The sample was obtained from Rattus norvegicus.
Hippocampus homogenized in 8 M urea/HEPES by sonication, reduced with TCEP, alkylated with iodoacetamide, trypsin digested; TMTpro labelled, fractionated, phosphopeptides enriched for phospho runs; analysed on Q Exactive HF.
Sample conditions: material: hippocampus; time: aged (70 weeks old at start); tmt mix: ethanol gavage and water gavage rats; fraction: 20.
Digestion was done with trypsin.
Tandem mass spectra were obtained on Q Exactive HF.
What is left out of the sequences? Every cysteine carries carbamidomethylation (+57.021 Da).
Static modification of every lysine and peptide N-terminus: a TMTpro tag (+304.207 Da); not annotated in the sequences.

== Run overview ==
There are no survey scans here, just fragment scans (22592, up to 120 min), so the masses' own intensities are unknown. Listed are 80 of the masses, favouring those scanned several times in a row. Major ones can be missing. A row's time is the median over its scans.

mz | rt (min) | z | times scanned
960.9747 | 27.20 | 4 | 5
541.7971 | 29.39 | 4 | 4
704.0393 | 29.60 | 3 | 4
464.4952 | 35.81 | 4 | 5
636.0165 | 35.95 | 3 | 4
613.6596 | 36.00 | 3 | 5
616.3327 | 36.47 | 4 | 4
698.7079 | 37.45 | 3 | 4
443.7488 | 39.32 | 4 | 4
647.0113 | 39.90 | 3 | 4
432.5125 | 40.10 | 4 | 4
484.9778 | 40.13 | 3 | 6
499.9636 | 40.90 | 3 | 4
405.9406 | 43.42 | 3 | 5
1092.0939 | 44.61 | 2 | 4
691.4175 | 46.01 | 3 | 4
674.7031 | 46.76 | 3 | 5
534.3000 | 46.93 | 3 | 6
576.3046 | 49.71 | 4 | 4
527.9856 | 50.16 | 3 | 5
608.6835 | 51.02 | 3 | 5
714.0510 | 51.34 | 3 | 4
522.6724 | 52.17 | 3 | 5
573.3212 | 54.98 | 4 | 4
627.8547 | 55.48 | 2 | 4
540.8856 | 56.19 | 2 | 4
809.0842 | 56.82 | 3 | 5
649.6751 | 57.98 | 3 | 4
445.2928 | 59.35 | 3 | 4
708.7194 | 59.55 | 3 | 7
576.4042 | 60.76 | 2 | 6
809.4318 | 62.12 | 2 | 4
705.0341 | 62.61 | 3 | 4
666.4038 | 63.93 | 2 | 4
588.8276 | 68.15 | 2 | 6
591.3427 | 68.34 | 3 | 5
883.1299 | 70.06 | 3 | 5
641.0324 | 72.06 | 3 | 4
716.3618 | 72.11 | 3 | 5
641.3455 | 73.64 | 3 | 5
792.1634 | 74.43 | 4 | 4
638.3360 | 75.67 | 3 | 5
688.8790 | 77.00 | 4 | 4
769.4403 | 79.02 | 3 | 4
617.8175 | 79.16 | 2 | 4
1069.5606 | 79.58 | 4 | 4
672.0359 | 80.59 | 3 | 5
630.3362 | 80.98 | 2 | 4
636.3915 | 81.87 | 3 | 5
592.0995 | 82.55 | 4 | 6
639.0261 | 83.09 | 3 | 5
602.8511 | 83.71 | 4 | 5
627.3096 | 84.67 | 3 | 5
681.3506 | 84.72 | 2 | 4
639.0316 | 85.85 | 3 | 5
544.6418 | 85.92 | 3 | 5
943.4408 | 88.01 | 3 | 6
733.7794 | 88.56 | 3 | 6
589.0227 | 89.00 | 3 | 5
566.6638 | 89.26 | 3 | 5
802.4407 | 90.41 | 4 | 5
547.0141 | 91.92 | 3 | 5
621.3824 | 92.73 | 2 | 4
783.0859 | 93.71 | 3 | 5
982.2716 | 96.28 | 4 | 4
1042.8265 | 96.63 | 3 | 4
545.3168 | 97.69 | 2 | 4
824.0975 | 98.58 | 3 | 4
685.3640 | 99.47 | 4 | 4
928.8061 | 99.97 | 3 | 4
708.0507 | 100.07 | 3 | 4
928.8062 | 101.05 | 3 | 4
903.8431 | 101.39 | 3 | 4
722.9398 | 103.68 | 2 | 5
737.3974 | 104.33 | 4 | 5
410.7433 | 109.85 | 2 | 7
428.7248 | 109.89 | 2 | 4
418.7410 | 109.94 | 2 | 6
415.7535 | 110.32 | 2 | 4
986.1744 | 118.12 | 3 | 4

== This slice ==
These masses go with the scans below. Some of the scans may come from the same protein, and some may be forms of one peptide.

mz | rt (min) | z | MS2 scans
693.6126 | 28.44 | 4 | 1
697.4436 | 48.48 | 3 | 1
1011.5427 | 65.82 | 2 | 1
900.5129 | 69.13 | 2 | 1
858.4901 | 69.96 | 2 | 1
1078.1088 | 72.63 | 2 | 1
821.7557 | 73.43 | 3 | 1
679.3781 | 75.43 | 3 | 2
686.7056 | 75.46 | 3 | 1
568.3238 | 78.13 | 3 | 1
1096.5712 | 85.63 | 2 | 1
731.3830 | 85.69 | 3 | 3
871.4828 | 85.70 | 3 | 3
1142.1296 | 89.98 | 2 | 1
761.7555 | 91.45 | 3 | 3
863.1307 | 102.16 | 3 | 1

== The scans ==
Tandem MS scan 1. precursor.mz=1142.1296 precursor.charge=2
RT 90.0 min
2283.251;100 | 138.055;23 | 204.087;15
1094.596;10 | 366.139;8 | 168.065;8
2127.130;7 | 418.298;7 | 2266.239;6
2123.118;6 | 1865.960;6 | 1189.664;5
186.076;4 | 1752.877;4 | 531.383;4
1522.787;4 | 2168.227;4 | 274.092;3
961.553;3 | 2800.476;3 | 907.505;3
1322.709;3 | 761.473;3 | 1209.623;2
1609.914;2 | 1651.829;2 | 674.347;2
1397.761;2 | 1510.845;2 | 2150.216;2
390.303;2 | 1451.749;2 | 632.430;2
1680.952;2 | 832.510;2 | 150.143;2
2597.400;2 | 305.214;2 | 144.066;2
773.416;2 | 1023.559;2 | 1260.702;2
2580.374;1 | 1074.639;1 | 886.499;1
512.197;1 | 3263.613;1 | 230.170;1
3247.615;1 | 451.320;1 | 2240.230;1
Labelled peaks:
674.347,y6
773.416,y7 +V
886.499,y8 +L
1023.559,y9 +H
1094.596,y10 +A
1209.623,y11 +D
1322.709,y12 +I
1451.749,y13 +E
1522.787,y14 +A
1651.829,y15 +E
1752.877,y16 +T
1865.960,y17 +L
418.298,b1 +I
531.383,b2 +L
632.430,b3 +T
761.473,b4 +E
832.510,b5 +A
961.553,b6 +E
1074.639,b7 +I
1189.664,b8 +D
1260.702,b9 +A
1397.761,b10 +H
1510.845,b11 +L
1609.914,b12 +V
1680.952,b13 +A
2150.216,b17
390.303,a1
2283.251,p
305.214,tag ion
Peptide: ILTEAEIDAHLVALAERD
Reliability: 99%
From: Proteasome subunit alpha type-6 (Psma6, P60901)

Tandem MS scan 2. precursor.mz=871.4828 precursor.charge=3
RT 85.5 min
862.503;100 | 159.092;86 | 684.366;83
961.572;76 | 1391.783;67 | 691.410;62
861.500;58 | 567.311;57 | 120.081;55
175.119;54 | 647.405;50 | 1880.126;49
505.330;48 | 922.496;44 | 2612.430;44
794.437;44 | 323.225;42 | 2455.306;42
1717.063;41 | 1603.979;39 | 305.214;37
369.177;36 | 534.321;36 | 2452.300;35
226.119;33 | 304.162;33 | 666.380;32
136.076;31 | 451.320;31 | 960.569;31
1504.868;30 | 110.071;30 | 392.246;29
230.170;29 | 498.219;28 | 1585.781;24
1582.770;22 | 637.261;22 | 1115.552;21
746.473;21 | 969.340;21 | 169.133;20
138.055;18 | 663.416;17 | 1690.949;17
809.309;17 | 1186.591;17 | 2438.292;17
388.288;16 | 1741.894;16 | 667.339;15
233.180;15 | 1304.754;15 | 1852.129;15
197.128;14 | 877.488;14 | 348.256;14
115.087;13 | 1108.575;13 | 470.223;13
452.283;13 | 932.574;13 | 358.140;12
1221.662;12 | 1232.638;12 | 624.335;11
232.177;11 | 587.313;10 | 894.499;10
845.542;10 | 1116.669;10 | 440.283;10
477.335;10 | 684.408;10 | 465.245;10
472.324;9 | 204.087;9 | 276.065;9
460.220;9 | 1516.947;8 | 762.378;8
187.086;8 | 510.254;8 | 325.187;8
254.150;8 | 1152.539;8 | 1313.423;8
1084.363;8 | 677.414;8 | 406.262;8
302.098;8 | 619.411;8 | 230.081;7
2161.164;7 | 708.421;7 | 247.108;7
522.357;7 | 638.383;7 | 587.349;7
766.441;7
Labelled peaks:
175.119,y1 +R
587.313,y5
684.366,y6 +P
1116.669,y7 +K
1304.754,y9 +ST
1391.783,y10 +S
1504.868,y11 +L
1690.949,y12 +W
2161.164,y16
452.283,b1 +F
567.311,b2 +D
666.380,b3 +V
794.437,b4 +Q
922.496,b5 +Q
1108.575,b6 +W
1221.662,b7 +L
667.339,y6-NH3
638.383,a3
766.441,a4
894.499,a5
2612.430,p
510.254,internal PPLSD
708.421,internal SSTK
120.081,immonium F
159.092,immonium W
305.214,tag ion
Peptide: FDVQQWLSSTKPPLSDR
Reliability: 99%
From: Ectopic P-granules 5 autophagy tethering factor (Epg5, A0A0G2JZ84)

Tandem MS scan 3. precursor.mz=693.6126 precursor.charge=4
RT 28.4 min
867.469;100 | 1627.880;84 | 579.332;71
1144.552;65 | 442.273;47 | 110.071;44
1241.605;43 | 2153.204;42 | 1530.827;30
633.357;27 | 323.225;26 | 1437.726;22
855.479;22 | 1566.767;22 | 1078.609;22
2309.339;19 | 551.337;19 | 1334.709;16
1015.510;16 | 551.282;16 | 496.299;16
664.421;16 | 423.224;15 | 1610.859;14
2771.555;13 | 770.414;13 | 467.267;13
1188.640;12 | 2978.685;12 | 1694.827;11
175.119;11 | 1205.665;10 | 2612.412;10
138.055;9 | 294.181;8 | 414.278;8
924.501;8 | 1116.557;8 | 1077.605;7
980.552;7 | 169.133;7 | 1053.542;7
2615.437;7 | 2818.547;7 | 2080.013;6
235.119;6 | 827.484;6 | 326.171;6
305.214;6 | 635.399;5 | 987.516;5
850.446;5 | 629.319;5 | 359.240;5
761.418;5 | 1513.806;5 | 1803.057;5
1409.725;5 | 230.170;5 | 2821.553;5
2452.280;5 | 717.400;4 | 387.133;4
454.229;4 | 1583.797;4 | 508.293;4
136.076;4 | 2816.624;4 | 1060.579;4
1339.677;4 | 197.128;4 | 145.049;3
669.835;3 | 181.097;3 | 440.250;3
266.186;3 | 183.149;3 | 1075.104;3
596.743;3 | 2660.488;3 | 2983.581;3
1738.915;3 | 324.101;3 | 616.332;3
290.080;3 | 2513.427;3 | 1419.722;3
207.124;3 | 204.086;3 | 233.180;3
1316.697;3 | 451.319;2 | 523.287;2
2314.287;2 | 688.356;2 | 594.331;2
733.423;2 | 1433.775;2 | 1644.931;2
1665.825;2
Labelled peaks:
175.119,y1 +R
359.240,y3 +AL
496.299,y4 +H
633.357,y5 +H
770.414,y6 +H
867.469,y7 +P
980.552,y8 +L
1077.605,y9 +P
1205.665,y10 +Q
1334.709,y11 +E
1433.775,y12 +V
1530.827,y13 +P
1627.880,y14 +P
2080.013,y17 +YCE
442.273,b1 +H
579.332,b2 +H
855.479,b4 +LY
1015.510,b5 +C
1144.552,b6 +E
1241.605,b7 +P
669.835,b8²⁺ +P
1437.726,b9 +V
1566.767,b10 +E
1694.827,b11 +Q
616.332,y5-NH3
850.446,y7-NH3
1060.579,y9-NH3
1188.640,y10-NH3
1316.697,y11-H2O
1513.806,y13-NH3
1610.859,y14-NH3
1738.915,y15-H2O
1419.722,b9-H2O
414.278,a1
551.337,a2
664.421,a3
827.484,a4
987.516,a5
1116.557,a6
1409.725,a9
169.133,internal PV-CO
197.128,internal PV
207.124,internal PH-CO
235.119,internal PH
290.080,internal CE
294.181,internal PPV
324.101,internal YC
326.171,internal PVE
387.133,internal CEP
423.224,internal EPPV
454.229,internal PVEQ
551.282,internal PPVEQ
110.071,immonium H
136.076,immonium Y
305.214,tag ion
Peptide: HHLYCEPPVEQPLPHHHALR
Reliability: 99%
From: Plexin-B1 (Plxnb1, D3ZDX5)

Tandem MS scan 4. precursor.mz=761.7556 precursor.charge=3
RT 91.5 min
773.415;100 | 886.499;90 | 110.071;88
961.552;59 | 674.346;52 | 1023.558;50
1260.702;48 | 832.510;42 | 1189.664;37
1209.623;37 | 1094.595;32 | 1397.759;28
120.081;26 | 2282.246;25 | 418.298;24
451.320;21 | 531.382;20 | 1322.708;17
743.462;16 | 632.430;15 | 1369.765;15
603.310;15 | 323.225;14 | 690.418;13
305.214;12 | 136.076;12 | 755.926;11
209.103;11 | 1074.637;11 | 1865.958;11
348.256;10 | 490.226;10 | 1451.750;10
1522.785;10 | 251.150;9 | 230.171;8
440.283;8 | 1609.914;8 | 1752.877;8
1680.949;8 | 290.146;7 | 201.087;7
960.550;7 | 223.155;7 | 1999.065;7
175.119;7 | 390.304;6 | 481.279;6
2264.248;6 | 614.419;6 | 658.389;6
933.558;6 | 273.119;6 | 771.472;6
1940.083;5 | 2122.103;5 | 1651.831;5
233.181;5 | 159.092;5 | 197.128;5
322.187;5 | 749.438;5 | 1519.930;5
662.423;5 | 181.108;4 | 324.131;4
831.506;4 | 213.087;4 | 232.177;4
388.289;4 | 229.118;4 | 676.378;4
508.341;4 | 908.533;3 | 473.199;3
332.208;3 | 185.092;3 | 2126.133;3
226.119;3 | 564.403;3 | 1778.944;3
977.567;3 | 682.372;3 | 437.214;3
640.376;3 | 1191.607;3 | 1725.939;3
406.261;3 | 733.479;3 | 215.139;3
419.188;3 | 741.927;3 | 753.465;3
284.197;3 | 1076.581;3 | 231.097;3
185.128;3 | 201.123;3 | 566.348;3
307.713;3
Same neutral mass as scan 1, at another charge. Recurring here: scan 1's y10, y11, y12, y13, y14, y15, y16 and y17.
Labelled peaks:
290.146,y2 +RD
419.188,y3 +E
490.226,y4 +A
603.310,y5 +L
674.346,y6 +A
773.415,y7 +V
886.499,y8 +L
1023.558,y9 +H
1094.595,y10 +A
1209.623,y11 +D
1322.708,y12 +I
1451.750,y13 +E
1522.785,y14 +A
1651.831,y15 +E
1752.877,y16 +T
1865.958,y17 +L
418.298,b1 +I
531.382,b2 +L
632.430,b3 +T
832.510,b5 +EA
961.552,b6 +E
1074.637,b7 +I
1189.664,b8 +D
1260.702,b9 +A
1397.759,b10 +H
755.926,b11²⁺ +L
1609.914,b12 +V
1680.949,b13 +A
273.119,y2-NH3
473.199,y4-NH3
1076.581,y10-H2O
1191.607,y11-H2O
614.419,b3-H2O
743.462,b4-H2O
390.304,a1
933.558,a6
1369.765,a10
181.108,internal AH-CO
185.128,internal AL
197.128,internal LT-H2O
201.087,internal EA
201.123,internal ID-CO
209.103,internal AH
213.087,internal TE-H2O
215.139,internal LT
223.155,internal HL-CO
229.118,internal ID
231.097,internal TE
251.150,internal HL
284.197,internal LVA
322.187,internal AHL
324.131,internal DAH
437.214,internal IDAH
110.071,immonium H
305.214,tag ion
Peptide: ILTEAEIDAHLVALAERD
Reliability: 99%
From: Proteasome subunit alpha type-6 (Psma6, P60901)

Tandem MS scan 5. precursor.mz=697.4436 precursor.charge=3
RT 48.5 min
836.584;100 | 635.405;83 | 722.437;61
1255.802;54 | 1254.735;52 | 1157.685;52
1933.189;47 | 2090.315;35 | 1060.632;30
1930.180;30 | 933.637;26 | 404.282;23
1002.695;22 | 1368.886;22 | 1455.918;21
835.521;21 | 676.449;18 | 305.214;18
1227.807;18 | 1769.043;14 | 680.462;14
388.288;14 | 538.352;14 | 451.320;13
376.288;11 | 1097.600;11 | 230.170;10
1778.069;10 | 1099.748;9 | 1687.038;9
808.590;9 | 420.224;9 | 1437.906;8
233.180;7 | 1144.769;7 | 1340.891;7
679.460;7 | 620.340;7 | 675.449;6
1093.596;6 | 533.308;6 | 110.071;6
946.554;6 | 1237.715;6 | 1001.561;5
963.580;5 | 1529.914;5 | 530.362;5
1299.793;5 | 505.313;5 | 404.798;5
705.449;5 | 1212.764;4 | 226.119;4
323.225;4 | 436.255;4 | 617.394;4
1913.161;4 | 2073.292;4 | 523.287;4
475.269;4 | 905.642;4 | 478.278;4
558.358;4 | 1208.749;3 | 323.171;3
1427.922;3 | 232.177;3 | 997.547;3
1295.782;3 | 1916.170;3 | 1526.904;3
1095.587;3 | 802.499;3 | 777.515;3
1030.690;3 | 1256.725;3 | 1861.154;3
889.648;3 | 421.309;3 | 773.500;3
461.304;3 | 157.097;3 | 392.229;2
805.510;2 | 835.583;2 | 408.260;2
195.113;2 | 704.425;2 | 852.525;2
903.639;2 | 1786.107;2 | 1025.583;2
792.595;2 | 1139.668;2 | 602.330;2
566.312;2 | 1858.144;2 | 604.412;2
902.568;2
Labelled peaks:
451.320,y1 +K
538.352,y2 +S
635.405,y3 +P
722.437,y4 +S
835.521,y5 +I
963.580,y6 +Q
1060.632,y7 +P
1157.685,y8 +P
1254.735,y9 +P
1687.038,y10 +K
404.282,b1 +V
836.584,b2 +K
933.637,b3 +P
1030.690,b4 +P
1255.802,b6 +PQ
1368.886,b7 +I
1455.918,b8 +S
617.394,y3-H2O
704.425,y4-H2O
946.554,y6-NH3
1139.668,y8-H2O
1237.715,y9-NH3
1437.906,b8-H2O
376.288,a1
808.590,a2
905.642,a3
1002.695,a4
1227.807,a6
1340.891,a7
1427.922,a8
2090.315,p
195.113,internal PP
226.119,internal PQ
323.171,internal PPQ
420.224,internal PPPQ
436.255,internal PPQI
523.287,internal PPQIS
530.362,internal KP
533.308,internal PPPQI
620.340,internal PPPQIS
305.214,tag ion
Peptide: VKPPPQISPSK
Reliability: 99%
From: BCAS3 microtubule associated cell migration factor (Bcas3, A0A8I6GK77)

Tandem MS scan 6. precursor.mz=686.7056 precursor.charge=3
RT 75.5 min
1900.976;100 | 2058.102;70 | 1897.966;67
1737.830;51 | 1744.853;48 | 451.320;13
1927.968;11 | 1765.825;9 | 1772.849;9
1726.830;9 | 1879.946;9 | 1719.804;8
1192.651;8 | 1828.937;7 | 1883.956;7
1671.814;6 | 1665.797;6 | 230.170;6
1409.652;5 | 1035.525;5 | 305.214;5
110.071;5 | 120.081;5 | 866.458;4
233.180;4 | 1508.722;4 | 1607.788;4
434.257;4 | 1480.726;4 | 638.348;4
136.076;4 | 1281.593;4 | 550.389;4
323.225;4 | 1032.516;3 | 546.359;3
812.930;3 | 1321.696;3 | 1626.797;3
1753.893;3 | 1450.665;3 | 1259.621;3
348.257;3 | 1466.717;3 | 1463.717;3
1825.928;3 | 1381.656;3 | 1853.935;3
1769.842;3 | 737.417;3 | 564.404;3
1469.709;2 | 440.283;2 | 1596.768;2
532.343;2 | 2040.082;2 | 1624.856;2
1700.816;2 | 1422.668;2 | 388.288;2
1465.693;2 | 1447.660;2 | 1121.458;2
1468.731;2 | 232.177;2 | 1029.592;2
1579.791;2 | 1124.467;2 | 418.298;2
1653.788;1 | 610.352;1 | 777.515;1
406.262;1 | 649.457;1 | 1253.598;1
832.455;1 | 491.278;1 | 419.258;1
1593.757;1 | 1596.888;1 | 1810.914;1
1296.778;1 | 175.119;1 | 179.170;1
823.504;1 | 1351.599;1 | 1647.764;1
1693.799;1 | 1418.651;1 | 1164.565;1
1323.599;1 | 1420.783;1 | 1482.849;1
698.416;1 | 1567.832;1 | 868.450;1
Labelled peaks:
451.320,y1 +K
550.389,y2 +V
649.457,y3 +V
777.515,y4 +Q
1029.592,y6 +TE[+21.9819]
1192.651,y7 +Y
1321.696,y8 +E
1567.832,y10 +FV
1624.856,y11 +G
812.930,y11²⁺
434.257,b1 +E
491.278,b2 +G
638.348,b3 +F
737.417,b4 +V
866.458,b5 +E
1281.593,b8 +YTE[+21.9819]
1409.652,b9 +Q
1508.722,b10 +V
1607.788,b11 +V
406.262,a1
610.352,a3
1253.598,a8
1381.656,a9
1480.726,a10
1579.791,a11
2058.102,p
120.081,immonium F
136.076,immonium Y
305.214,tag ion
Peptide: EGFVEYTEQVVK and a sodium ion in place of a proton (+21.982 Da), position not fixed by the fragments
Reliability: 40%
From: Importin 5 (Ipo5, A0ABK0LAL4), if the peptide is right

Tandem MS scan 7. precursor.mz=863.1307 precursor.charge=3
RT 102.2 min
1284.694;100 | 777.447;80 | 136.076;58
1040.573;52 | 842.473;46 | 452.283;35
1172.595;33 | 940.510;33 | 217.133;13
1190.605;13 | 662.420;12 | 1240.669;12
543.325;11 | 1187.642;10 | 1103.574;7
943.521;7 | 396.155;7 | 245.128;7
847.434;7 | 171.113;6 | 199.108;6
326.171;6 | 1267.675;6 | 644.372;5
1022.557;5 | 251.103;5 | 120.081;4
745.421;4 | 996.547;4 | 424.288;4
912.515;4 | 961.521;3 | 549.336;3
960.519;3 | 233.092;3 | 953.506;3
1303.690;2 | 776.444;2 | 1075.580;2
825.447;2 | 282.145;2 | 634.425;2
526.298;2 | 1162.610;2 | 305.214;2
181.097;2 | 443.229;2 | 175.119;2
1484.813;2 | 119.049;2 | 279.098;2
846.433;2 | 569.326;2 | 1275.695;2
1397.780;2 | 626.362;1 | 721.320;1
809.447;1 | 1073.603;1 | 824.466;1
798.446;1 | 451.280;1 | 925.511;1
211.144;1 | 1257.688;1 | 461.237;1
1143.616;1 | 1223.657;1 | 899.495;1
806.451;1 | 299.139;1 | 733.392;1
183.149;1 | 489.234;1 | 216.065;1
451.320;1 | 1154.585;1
Labelled peaks:
175.119,y1 +R
543.325,y5
644.372,y6 +T
745.421,y7 +T
842.473,y8 +P
943.521,y9 +T
1040.573,y10 +P
1187.642,y11 +F
1284.694,y12 +P
1397.780,y13 +I
1484.813,y14 +S
452.283,b1 +F
549.336,b2 +P
662.420,b3 +L
777.447,b4 +D
940.510,b5 +Y
1103.574,b6 +Y
1190.605,b7 +S
1303.690,b8 +I
526.298,y5-NH3
626.362,y6-H2O
824.466,y8-H2O
825.447,y8-NH3
925.511,y9-H2O
1022.557,y10-H2O
1267.675,y12-NH3
1172.595,b7-H2O
424.288,a1
634.425,a3
912.515,a5
1075.580,a6
1162.610,a7
1275.695,a8
171.113,internal PT-CO
181.097,internal PT-H2O
183.149,internal PL-CO
199.108,internal PT
211.144,internal PL
217.133,internal PF-CO
233.092,internal YS-H2O
245.128,internal PF
251.103,internal YS
279.098,internal DY
326.171,internal PLD
443.229,internal PFPT
461.237,internal YSIP
489.234,internal PLDY
120.081,immonium F
136.076,immonium Y
305.214,tag ion
Peptide: FPLDYYSIPFPTPTTPLTGR
Reliability: 99%
From: Ubiquitin associated protein 2-like (Ubap2l, A0A8I5ZUK2)

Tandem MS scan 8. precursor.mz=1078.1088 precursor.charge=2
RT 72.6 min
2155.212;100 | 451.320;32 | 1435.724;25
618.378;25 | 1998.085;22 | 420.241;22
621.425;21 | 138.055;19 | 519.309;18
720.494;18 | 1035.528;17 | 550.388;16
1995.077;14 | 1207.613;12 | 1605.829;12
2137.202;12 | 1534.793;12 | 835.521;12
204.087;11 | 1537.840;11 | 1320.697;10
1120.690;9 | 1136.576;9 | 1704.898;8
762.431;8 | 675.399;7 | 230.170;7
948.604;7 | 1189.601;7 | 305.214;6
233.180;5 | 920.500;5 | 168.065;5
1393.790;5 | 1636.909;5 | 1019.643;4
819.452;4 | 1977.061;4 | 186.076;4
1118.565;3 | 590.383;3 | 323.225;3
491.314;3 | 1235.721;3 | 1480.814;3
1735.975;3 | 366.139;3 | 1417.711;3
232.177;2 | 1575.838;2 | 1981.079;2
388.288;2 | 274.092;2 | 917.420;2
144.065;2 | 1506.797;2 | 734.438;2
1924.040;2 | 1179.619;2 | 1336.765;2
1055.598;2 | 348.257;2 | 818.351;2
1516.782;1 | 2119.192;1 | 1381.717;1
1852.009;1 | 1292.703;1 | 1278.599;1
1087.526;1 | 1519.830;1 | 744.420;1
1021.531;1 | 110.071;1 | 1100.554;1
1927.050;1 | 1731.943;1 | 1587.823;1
Labelled peaks:
451.320,y1 +K
550.388,y2 +V
621.425,y3 +A
720.494,y4 +V
835.521,y5 +D
948.604,y6 +L
1019.643,y7 +A
1120.690,y8 +T
1235.721,y9 +D
1336.765,y10 +T
1393.790,y11 +G
1480.814,y12 +S
1537.840,y13 +G
1636.909,y14 +V
1735.975,y15 +V
420.241,b1 +D
519.309,b2 +V
618.378,b3 +V
675.399,b4 +G
762.431,b5 +S
819.452,b6 +G
920.500,b7 +T
1035.528,b8 +D
1136.576,b9 +T
1207.613,b10 +A
1320.697,b11 +L
1435.724,b12 +D
1534.793,b13 +V
1605.829,b14 +A
1704.898,b15 +V
1519.830,y13-H2O
744.420,b5-H2O
1118.565,b9-H2O
1189.601,b10-H2O
1417.711,b12-H2O
1516.782,b13-H2O
1587.823,b14-H2O
491.314,a2
590.383,a3
734.438,a5
1179.619,a10
1292.703,a11
1506.797,a13
2155.212,p
305.214,tag ion
Peptide: DVVGSGTDTALDVAVK
Reliability: 99%
From: BCAS3 microtubule associated cell migration factor (Bcas3, A0A8I6GK77)

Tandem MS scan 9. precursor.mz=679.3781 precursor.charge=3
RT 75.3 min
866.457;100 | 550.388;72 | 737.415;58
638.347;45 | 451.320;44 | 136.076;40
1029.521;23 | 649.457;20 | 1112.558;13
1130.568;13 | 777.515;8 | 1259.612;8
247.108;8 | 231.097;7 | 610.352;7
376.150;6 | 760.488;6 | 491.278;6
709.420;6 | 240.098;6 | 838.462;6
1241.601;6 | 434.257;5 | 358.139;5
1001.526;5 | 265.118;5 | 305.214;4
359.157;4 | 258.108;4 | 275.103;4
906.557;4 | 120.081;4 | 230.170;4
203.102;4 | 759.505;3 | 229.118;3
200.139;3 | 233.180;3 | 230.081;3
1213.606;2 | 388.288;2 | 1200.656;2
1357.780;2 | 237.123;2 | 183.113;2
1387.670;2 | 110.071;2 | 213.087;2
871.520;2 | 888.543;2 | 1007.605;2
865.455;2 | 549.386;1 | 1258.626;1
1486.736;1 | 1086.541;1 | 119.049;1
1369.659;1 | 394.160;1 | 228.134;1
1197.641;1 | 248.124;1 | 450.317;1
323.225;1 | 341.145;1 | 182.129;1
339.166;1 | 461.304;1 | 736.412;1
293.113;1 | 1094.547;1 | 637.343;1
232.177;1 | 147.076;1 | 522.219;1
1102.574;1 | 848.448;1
Labelled peaks:
451.320,y1 +K
550.388,y2 +V
649.457,y3 +V
777.515,y4 +Q
906.557,y5 +E
1007.605,y6 +T
434.257,b1 +E
491.278,b2 +G
638.347,b3 +F
737.415,b4 +V
866.457,b5 +E
1029.521,b6 +Y
1130.568,b7 +T
1259.612,b8 +E
1387.670,b9 +Q
1486.736,b10 +V
759.505,y4-H2O
760.488,y4-NH3
888.543,y5-H2O
848.448,b5-H2O
1112.558,b7-H2O
1241.601,b8-H2O
1369.659,b9-H2O
610.352,a3
709.420,a4
838.462,a5
1001.526,a6
1102.574,a7
200.139,internal QV-CO
203.102,internal TE-CO
213.087,internal TE-H2O
228.134,internal QV
229.118,internal VE
231.097,internal TE
237.123,internal YT-CO
240.098,internal EQ-H2O
247.108,internal YT-H2O
258.108,internal EQ
265.118,internal YT
275.103,internal EY-H2O
293.113,internal EY
341.145,internal TEQ-H2O
359.157,internal TEQ
376.150,internal EYT-H2O
394.160,internal EYT
522.219,internal YTEQ
120.081,immonium F
136.076,immonium Y
305.214,tag ion
Peptide: EGFVEYTEQVVK
Reliability: 99%
From: Importin 5 (Ipo5, A0ABK0LAL4)

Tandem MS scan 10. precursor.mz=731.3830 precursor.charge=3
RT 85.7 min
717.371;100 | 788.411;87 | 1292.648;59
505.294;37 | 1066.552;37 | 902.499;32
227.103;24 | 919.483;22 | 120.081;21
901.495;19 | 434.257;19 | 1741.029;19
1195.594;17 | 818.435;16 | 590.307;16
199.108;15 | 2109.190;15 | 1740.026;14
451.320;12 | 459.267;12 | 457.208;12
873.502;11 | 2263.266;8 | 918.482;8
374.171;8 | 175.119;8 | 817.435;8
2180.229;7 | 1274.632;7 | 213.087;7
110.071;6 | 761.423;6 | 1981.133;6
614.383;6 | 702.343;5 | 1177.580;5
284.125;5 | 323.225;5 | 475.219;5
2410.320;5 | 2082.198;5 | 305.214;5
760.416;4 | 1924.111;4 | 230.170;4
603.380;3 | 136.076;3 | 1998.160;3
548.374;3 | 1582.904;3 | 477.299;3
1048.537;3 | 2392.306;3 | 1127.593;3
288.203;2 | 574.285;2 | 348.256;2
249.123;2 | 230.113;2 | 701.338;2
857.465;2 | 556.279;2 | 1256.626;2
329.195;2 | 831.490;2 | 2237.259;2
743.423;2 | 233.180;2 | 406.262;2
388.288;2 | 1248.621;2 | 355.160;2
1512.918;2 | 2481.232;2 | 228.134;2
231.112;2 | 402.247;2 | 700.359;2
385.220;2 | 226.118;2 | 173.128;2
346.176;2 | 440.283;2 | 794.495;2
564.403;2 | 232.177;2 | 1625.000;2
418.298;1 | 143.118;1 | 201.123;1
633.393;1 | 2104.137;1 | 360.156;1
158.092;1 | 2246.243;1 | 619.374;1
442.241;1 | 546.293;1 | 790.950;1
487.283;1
Labelled peaks:
175.119,y1 +R
288.203,y2 +L
402.247,y3 +N
459.267,y4 +G
590.307,y5 +M
817.435,y7 +VQ
918.482,y8 +T
434.257,b1 +E
505.294,b2 +A
717.371,b4 +PD
788.411,b5 +A
901.495,b6 +L
1127.593,b8 +PE
158.092,y1-NH3
385.220,y3-NH3
442.241,y4-NH3
701.338,y6-NH3
487.283,b2-H2O
406.262,a1
477.299,a2
760.416,a5
873.502,a6
173.128,internal TV-CO
199.108,internal PE-CO
201.123,internal TV
213.087,internal PD
227.103,internal PE
228.134,internal VQ
231.112,internal FT-H2O
249.123,internal FT
284.125,internal APD
355.160,internal APDA
374.171,internal PEF
475.219,internal PEFT
574.285,internal PEFTV
702.343,internal PEFTVQ
120.081,immonium F
305.214,tag ion
Peptide: EAPDALPEFTVQMGNLR
Reliability: 99%
From: Plexin-B1 (Plxnb1, D3ZDX5)

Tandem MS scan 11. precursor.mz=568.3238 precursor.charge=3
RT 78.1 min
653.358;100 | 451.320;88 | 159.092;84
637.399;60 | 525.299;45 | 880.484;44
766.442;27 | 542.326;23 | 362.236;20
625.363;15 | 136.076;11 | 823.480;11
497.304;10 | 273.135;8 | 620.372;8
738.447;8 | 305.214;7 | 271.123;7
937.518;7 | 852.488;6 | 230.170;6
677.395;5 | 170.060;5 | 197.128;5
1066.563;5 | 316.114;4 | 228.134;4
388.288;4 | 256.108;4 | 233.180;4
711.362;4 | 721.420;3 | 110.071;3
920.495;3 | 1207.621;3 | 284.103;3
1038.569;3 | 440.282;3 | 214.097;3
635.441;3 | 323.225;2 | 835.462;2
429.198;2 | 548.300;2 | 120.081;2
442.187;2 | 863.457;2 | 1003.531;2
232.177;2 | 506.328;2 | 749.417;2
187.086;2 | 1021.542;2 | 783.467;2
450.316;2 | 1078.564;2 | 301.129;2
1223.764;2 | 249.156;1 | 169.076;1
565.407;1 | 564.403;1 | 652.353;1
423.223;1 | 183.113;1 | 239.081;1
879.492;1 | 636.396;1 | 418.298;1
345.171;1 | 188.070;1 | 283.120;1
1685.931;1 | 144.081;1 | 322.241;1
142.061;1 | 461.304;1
Labelled peaks:
451.320,y1 +K
637.399,y2 +W
823.480,y3 +W
937.518,y4 +N
362.236,b1 +G
525.299,b2 +Y
653.358,b3 +Q
766.442,b4 +I
880.484,b5 +N
1066.563,b6 +W
620.372,y2-NH3
920.495,y4-NH3
749.417,b4-NH3
863.457,b5-NH3
497.304,a2
625.363,a3
738.447,a4
852.488,a5
1038.569,a6
228.134,internal IN
273.135,internal NW-CO
301.129,internal NW
136.076,immonium Y
159.092,immonium W
305.214,tag ion
Peptide: GYQINWWK
Reliability: 99%
From: Neural cell adhesion molecule L1-like protein (Chl1, M0RC17)

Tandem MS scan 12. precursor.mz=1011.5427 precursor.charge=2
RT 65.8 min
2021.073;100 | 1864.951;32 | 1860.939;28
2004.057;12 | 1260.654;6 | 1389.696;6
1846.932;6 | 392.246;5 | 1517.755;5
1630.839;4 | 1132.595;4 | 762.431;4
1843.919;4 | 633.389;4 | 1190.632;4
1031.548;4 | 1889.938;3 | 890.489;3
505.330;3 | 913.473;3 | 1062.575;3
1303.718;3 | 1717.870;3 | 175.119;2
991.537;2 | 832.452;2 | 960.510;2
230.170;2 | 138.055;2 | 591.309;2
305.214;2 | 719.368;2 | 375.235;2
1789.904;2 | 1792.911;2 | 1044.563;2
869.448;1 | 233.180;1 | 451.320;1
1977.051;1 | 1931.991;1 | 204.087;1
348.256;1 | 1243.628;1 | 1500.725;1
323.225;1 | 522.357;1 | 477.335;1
Labelled peaks:
175.119,y1 +R
375.235,y3 +LS
591.309,y5 +SE
719.368,y6 +Q
832.452,y7 +L
960.510,y8 +Q
1031.548,y9 +A
1132.595,y10 +T
1260.654,y11 +Q
1389.696,y12 +E
1517.755,y13 +Q
1630.839,y14 +L
392.246,b1 +S
505.330,b2 +L
633.389,b3 +Q
762.431,b4 +E
890.489,b5 +Q
991.537,b6 +T
1062.575,b7 +A
1190.632,b8 +Q
1303.718,b9 +L
1243.628,y11-NH3
1500.725,y13-NH3
1044.563,b7-H2O
477.335,a2
305.214,tag ion
Peptide: SLQEQTAQLQSELSR
Reliability: 99%
From: Nucleoprotein TPR (Tpr, F1MA98)

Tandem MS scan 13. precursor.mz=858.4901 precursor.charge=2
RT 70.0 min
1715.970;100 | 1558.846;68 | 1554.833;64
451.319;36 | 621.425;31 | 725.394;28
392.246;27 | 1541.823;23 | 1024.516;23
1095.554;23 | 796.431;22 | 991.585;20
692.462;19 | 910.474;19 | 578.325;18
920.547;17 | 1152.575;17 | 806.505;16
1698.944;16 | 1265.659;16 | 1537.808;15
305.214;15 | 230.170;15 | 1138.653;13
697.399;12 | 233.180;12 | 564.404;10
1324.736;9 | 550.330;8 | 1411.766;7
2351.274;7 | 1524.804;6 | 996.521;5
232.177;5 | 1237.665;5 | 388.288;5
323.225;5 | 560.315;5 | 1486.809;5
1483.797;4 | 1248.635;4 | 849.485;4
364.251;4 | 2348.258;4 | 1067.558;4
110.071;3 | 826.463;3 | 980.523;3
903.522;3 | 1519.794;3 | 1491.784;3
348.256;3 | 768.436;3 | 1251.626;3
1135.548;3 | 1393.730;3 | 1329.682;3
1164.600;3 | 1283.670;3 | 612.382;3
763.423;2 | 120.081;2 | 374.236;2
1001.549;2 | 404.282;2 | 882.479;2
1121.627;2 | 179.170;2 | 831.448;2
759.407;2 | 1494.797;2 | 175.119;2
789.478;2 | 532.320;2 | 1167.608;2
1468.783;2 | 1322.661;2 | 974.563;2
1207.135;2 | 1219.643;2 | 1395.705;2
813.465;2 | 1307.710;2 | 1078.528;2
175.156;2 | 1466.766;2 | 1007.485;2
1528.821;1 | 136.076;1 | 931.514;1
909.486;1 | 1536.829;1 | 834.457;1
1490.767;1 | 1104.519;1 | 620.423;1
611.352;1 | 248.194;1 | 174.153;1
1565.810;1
Labelled peaks:
451.319,y1 +K
564.404,y2 +L
621.425,y3 +G
692.462,y4 +A
806.505,y5 +N
920.547,y6 +N
991.585,y7 +A
1138.653,y8 +F
1324.736,y9 +W
392.246,b1 +S
578.325,b2 +W
725.394,b3 +F
796.431,b4 +A
910.474,b5 +N
1024.516,b6 +N
1095.554,b7 +A
1152.575,b8 +G
1265.659,b9 +L
789.478,y5-NH3
903.522,y6-NH3
974.563,y7-NH3
1121.627,y8-NH3
1307.710,y9-NH3
560.315,b2-H2O
1007.485,b6-NH3
1078.528,b7-NH3
1135.548,b8-NH3
1248.635,b9-NH3
364.251,a1
550.330,a2
697.399,a3
768.436,a4
882.479,a5
996.521,a6
1067.558,a7
1237.665,a9
849.485,p-H2O²⁺
1715.970,p
120.081,immonium F
305.214,tag ion
Peptide: SWFANNAGLK
Reliability: 99%
From: BCAS3 microtubule associated cell migration factor (Bcas3, A0A8I6GK77)

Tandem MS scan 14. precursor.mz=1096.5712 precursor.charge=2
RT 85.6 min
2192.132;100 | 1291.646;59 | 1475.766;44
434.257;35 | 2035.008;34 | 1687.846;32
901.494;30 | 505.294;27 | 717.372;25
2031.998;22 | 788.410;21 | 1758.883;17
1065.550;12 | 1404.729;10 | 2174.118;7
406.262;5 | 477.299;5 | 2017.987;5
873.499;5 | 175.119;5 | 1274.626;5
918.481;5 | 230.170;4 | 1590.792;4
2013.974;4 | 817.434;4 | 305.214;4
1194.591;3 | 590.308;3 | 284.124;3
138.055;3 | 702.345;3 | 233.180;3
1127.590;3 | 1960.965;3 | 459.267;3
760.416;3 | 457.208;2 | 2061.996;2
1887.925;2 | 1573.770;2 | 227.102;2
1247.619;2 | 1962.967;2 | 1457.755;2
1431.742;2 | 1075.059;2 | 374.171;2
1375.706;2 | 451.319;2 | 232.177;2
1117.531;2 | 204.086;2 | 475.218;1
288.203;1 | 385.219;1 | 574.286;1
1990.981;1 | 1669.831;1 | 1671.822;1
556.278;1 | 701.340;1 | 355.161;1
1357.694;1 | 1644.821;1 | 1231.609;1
Same neutral mass as scan 10, in a different charge state and at about the same time. Shared peaks include scan 10's b6, b8, y1, y2, y4, y5, y7 and y8.
Labelled peaks:
175.119,y1 +R
288.203,y2 +L
459.267,y4 +GN
590.308,y5 +M
817.434,y7 +VQ
918.481,y8 +T
1065.550,y9 +F
1194.591,y10 +E
1291.646,y11 +P
1404.729,y12 +L
1475.766,y13 +A
1590.792,y14 +D
1687.846,y15 +P
1758.883,y16 +A
434.257,b1 +E
505.294,b2 +A
717.372,b4 +PD
788.410,b5 +A
901.494,b6 +L
1127.590,b8 +PE
1375.706,b10 +FT
385.219,y3-NH3
701.340,y6-NH3
1274.626,y11-NH3
1457.755,y13-H2O
1573.770,y14-NH3
1669.831,y15-H2O
1357.694,b10-H2O
1887.925,b15-NH3
406.262,a1
477.299,a2
760.416,a5
873.499,a6
2192.132,p
227.102,internal PE
284.124,internal APD
355.161,internal APDA
374.171,internal PEF
475.218,internal PEFT
574.286,internal PEFTV
702.345,internal PEFTVQ
305.214,tag ion
Peptide: EAPDALPEFTVQMGNLR
Reliability: 99%
From: Plexin-B1 (Plxnb1, D3ZDX5)

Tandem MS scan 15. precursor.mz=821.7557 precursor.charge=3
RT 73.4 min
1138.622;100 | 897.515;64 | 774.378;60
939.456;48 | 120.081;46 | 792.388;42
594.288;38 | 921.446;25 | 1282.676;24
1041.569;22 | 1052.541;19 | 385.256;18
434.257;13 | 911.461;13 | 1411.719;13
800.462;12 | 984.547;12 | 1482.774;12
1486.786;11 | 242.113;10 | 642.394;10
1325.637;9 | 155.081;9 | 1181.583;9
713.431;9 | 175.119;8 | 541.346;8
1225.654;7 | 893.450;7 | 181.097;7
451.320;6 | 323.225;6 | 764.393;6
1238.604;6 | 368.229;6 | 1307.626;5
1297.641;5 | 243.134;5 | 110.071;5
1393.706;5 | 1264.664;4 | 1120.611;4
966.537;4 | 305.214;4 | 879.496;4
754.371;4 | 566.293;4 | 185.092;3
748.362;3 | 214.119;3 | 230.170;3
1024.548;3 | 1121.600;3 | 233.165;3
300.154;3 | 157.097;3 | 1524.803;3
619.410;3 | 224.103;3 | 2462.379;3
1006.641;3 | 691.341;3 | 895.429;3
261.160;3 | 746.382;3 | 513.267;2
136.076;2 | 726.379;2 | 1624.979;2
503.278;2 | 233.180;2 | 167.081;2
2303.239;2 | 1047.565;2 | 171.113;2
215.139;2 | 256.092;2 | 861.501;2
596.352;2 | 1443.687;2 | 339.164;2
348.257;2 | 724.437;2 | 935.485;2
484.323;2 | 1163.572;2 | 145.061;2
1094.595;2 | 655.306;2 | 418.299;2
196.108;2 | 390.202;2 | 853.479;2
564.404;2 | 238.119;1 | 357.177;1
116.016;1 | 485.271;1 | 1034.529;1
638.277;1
Labelled peaks:
175.119,y1 +R
385.256,y3 +PL
484.323,y4 +V
541.346,y5 +G
642.394,y6 +T
713.431,y7 +A
800.462,y8 +S
897.515,y9 +P
984.547,y10 +S
1041.569,y11 +G
1138.622,y12 +P
1225.654,y13 +S
1282.676,y14 +G
1411.719,y15 +E
1524.803,y16 +L
935.485,y19²⁺ +PTF
434.257,b1 +E
594.288,b2 +C
691.341,b3 +P
792.388,b4 +T
939.456,b5 +F
1052.541,b6 +L
1181.583,b7 +E
1238.604,b8 +G
1325.637,b9 +S
368.229,y3-NH3
966.537,y10-H2O
1024.548,y11-NH3
1120.611,y12-H2O
1121.600,y12-NH3
1264.664,y14-H2O
1393.706,y15-H2O
774.378,b4-H2O
921.446,b5-H2O
1034.529,b6-H2O
1163.572,b7-H2O
1307.626,b9-H2O
566.293,a2
764.393,a4
911.461,a5
1297.641,a9
145.061,internal GS
155.081,internal PG
157.097,internal GV
167.081,internal SP-H2O
185.092,internal SP
215.139,internal LE-CO
224.103,internal GSP-H2O
233.165,internal FL-CO
242.113,internal GSP
243.134,internal LE
261.160,internal FL
300.154,internal LEG
339.164,internal PGSP
357.177,internal PSAT
390.202,internal FLE
513.267,internal PSATGV
120.081,immonium F
305.214,tag ion
Peptide: ECPTFLEGSPGSPSATGVPLR
Reliability: 99%
From: Apoptosis-associated tyrosine kinase (Aatk, A0ABK0M0C0)

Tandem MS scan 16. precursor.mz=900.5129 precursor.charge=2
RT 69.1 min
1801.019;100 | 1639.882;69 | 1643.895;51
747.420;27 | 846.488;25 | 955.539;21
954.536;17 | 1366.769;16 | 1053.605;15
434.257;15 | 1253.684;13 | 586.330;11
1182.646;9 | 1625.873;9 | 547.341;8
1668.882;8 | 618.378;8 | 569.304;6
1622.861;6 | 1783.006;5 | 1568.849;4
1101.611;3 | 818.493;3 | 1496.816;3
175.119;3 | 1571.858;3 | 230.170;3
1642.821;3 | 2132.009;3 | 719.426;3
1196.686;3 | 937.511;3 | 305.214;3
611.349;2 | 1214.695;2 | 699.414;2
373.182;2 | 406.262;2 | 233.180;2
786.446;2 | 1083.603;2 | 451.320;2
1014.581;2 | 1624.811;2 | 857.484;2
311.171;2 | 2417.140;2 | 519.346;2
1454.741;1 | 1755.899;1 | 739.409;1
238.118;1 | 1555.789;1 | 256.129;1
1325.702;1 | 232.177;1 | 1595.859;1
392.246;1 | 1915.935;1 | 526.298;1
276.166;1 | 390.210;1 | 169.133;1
Labelled peaks:
175.119,y1 +R
276.166,y2 +T
390.210,y3 +N
586.330,y5 +PV
699.414,y6 +I
786.446,y7 +S
857.484,y8 +A
954.536,y9 +P
1053.605,y10 +V
1182.646,y11 +E
1253.684,y12 +A
1366.769,y13 +L
434.257,b1 +E
547.341,b2 +L
618.378,b3 +A
747.420,b4 +E
846.488,b5 +V
1014.581,b7 +PA
1101.611,b8 +S
1214.695,b9 +I
373.182,y3-NH3
569.304,y5-NH3
937.511,y9-NH3
1083.603,b8-H2O
1196.686,b9-H2O
406.262,a1
519.346,a2
719.426,a4
818.493,a5
238.118,internal PAS-H2O
256.129,internal PAS
311.171,internal PVN
305.214,tag ion
Peptide: ELAEVPASIPVNTR
Reliability: 99%
From: Leucine-rich repeat-containing protein 4B (Lrrc4b, P0CC10)

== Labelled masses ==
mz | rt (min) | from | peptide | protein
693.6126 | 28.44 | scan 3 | HHLYCEPPVEQPLPHHHALR | Plxnb1
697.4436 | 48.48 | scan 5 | VKPPPQISPSK | Bcas3
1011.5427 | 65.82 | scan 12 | SLQEQTAQLQSELSR | Tpr
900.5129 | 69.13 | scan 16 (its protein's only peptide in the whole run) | ELAEVPASIPVNTR | Lrrc4b (rests on one peptide)
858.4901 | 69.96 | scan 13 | SWFANNAGLK | Bcas3
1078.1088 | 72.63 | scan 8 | DVVGSGTDTALDVAVK | Bcas3
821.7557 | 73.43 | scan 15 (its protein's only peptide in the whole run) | ECPTFLEGSPGSPSATGVPLR | Aatk (rests on one peptide)
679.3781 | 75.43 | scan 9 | EGFVEYTEQVVK | Ipo5
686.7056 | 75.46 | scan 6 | EGFVEYTEQVVK + a sodium ion in place of a proton (+21.982 Da) (site open) (only a guess) | Ipo5, if the peptide is right
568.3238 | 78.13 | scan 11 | GYQINWWK | Chl1
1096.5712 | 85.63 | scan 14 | EAPDALPEFTVQMGNLR | Plxnb1
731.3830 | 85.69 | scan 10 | EAPDALPEFTVQMGNLR | Plxnb1
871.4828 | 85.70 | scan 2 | FDVQQWLSSTKPPLSDR | Epg5
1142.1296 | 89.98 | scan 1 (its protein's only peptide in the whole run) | ILTEAEIDAHLVALAERD | Psma6 (rests on one peptide)
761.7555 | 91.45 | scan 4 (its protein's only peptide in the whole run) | ILTEAEIDAHLVALAERD | Psma6 (rests on one peptide)
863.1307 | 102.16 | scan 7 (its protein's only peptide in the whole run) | FPLDYYSIPFPTPTTPLTGR | Ubap2l (rests on one peptide)

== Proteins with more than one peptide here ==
- Scans 3, 10 and 14: 2 peptides of Plexin-B1 (Plxnb1, D3ZDX5). These scans cover residues 1419-1455 of its 2121 residues.
- Scans 5, 8 and 13: 3 peptides of BCAS3 microtubule associated cell migration factor (Bcas3, A0A8I6GK77). These scans cover residues 548-558, 575-584 and 858-873 of its 1009 residues.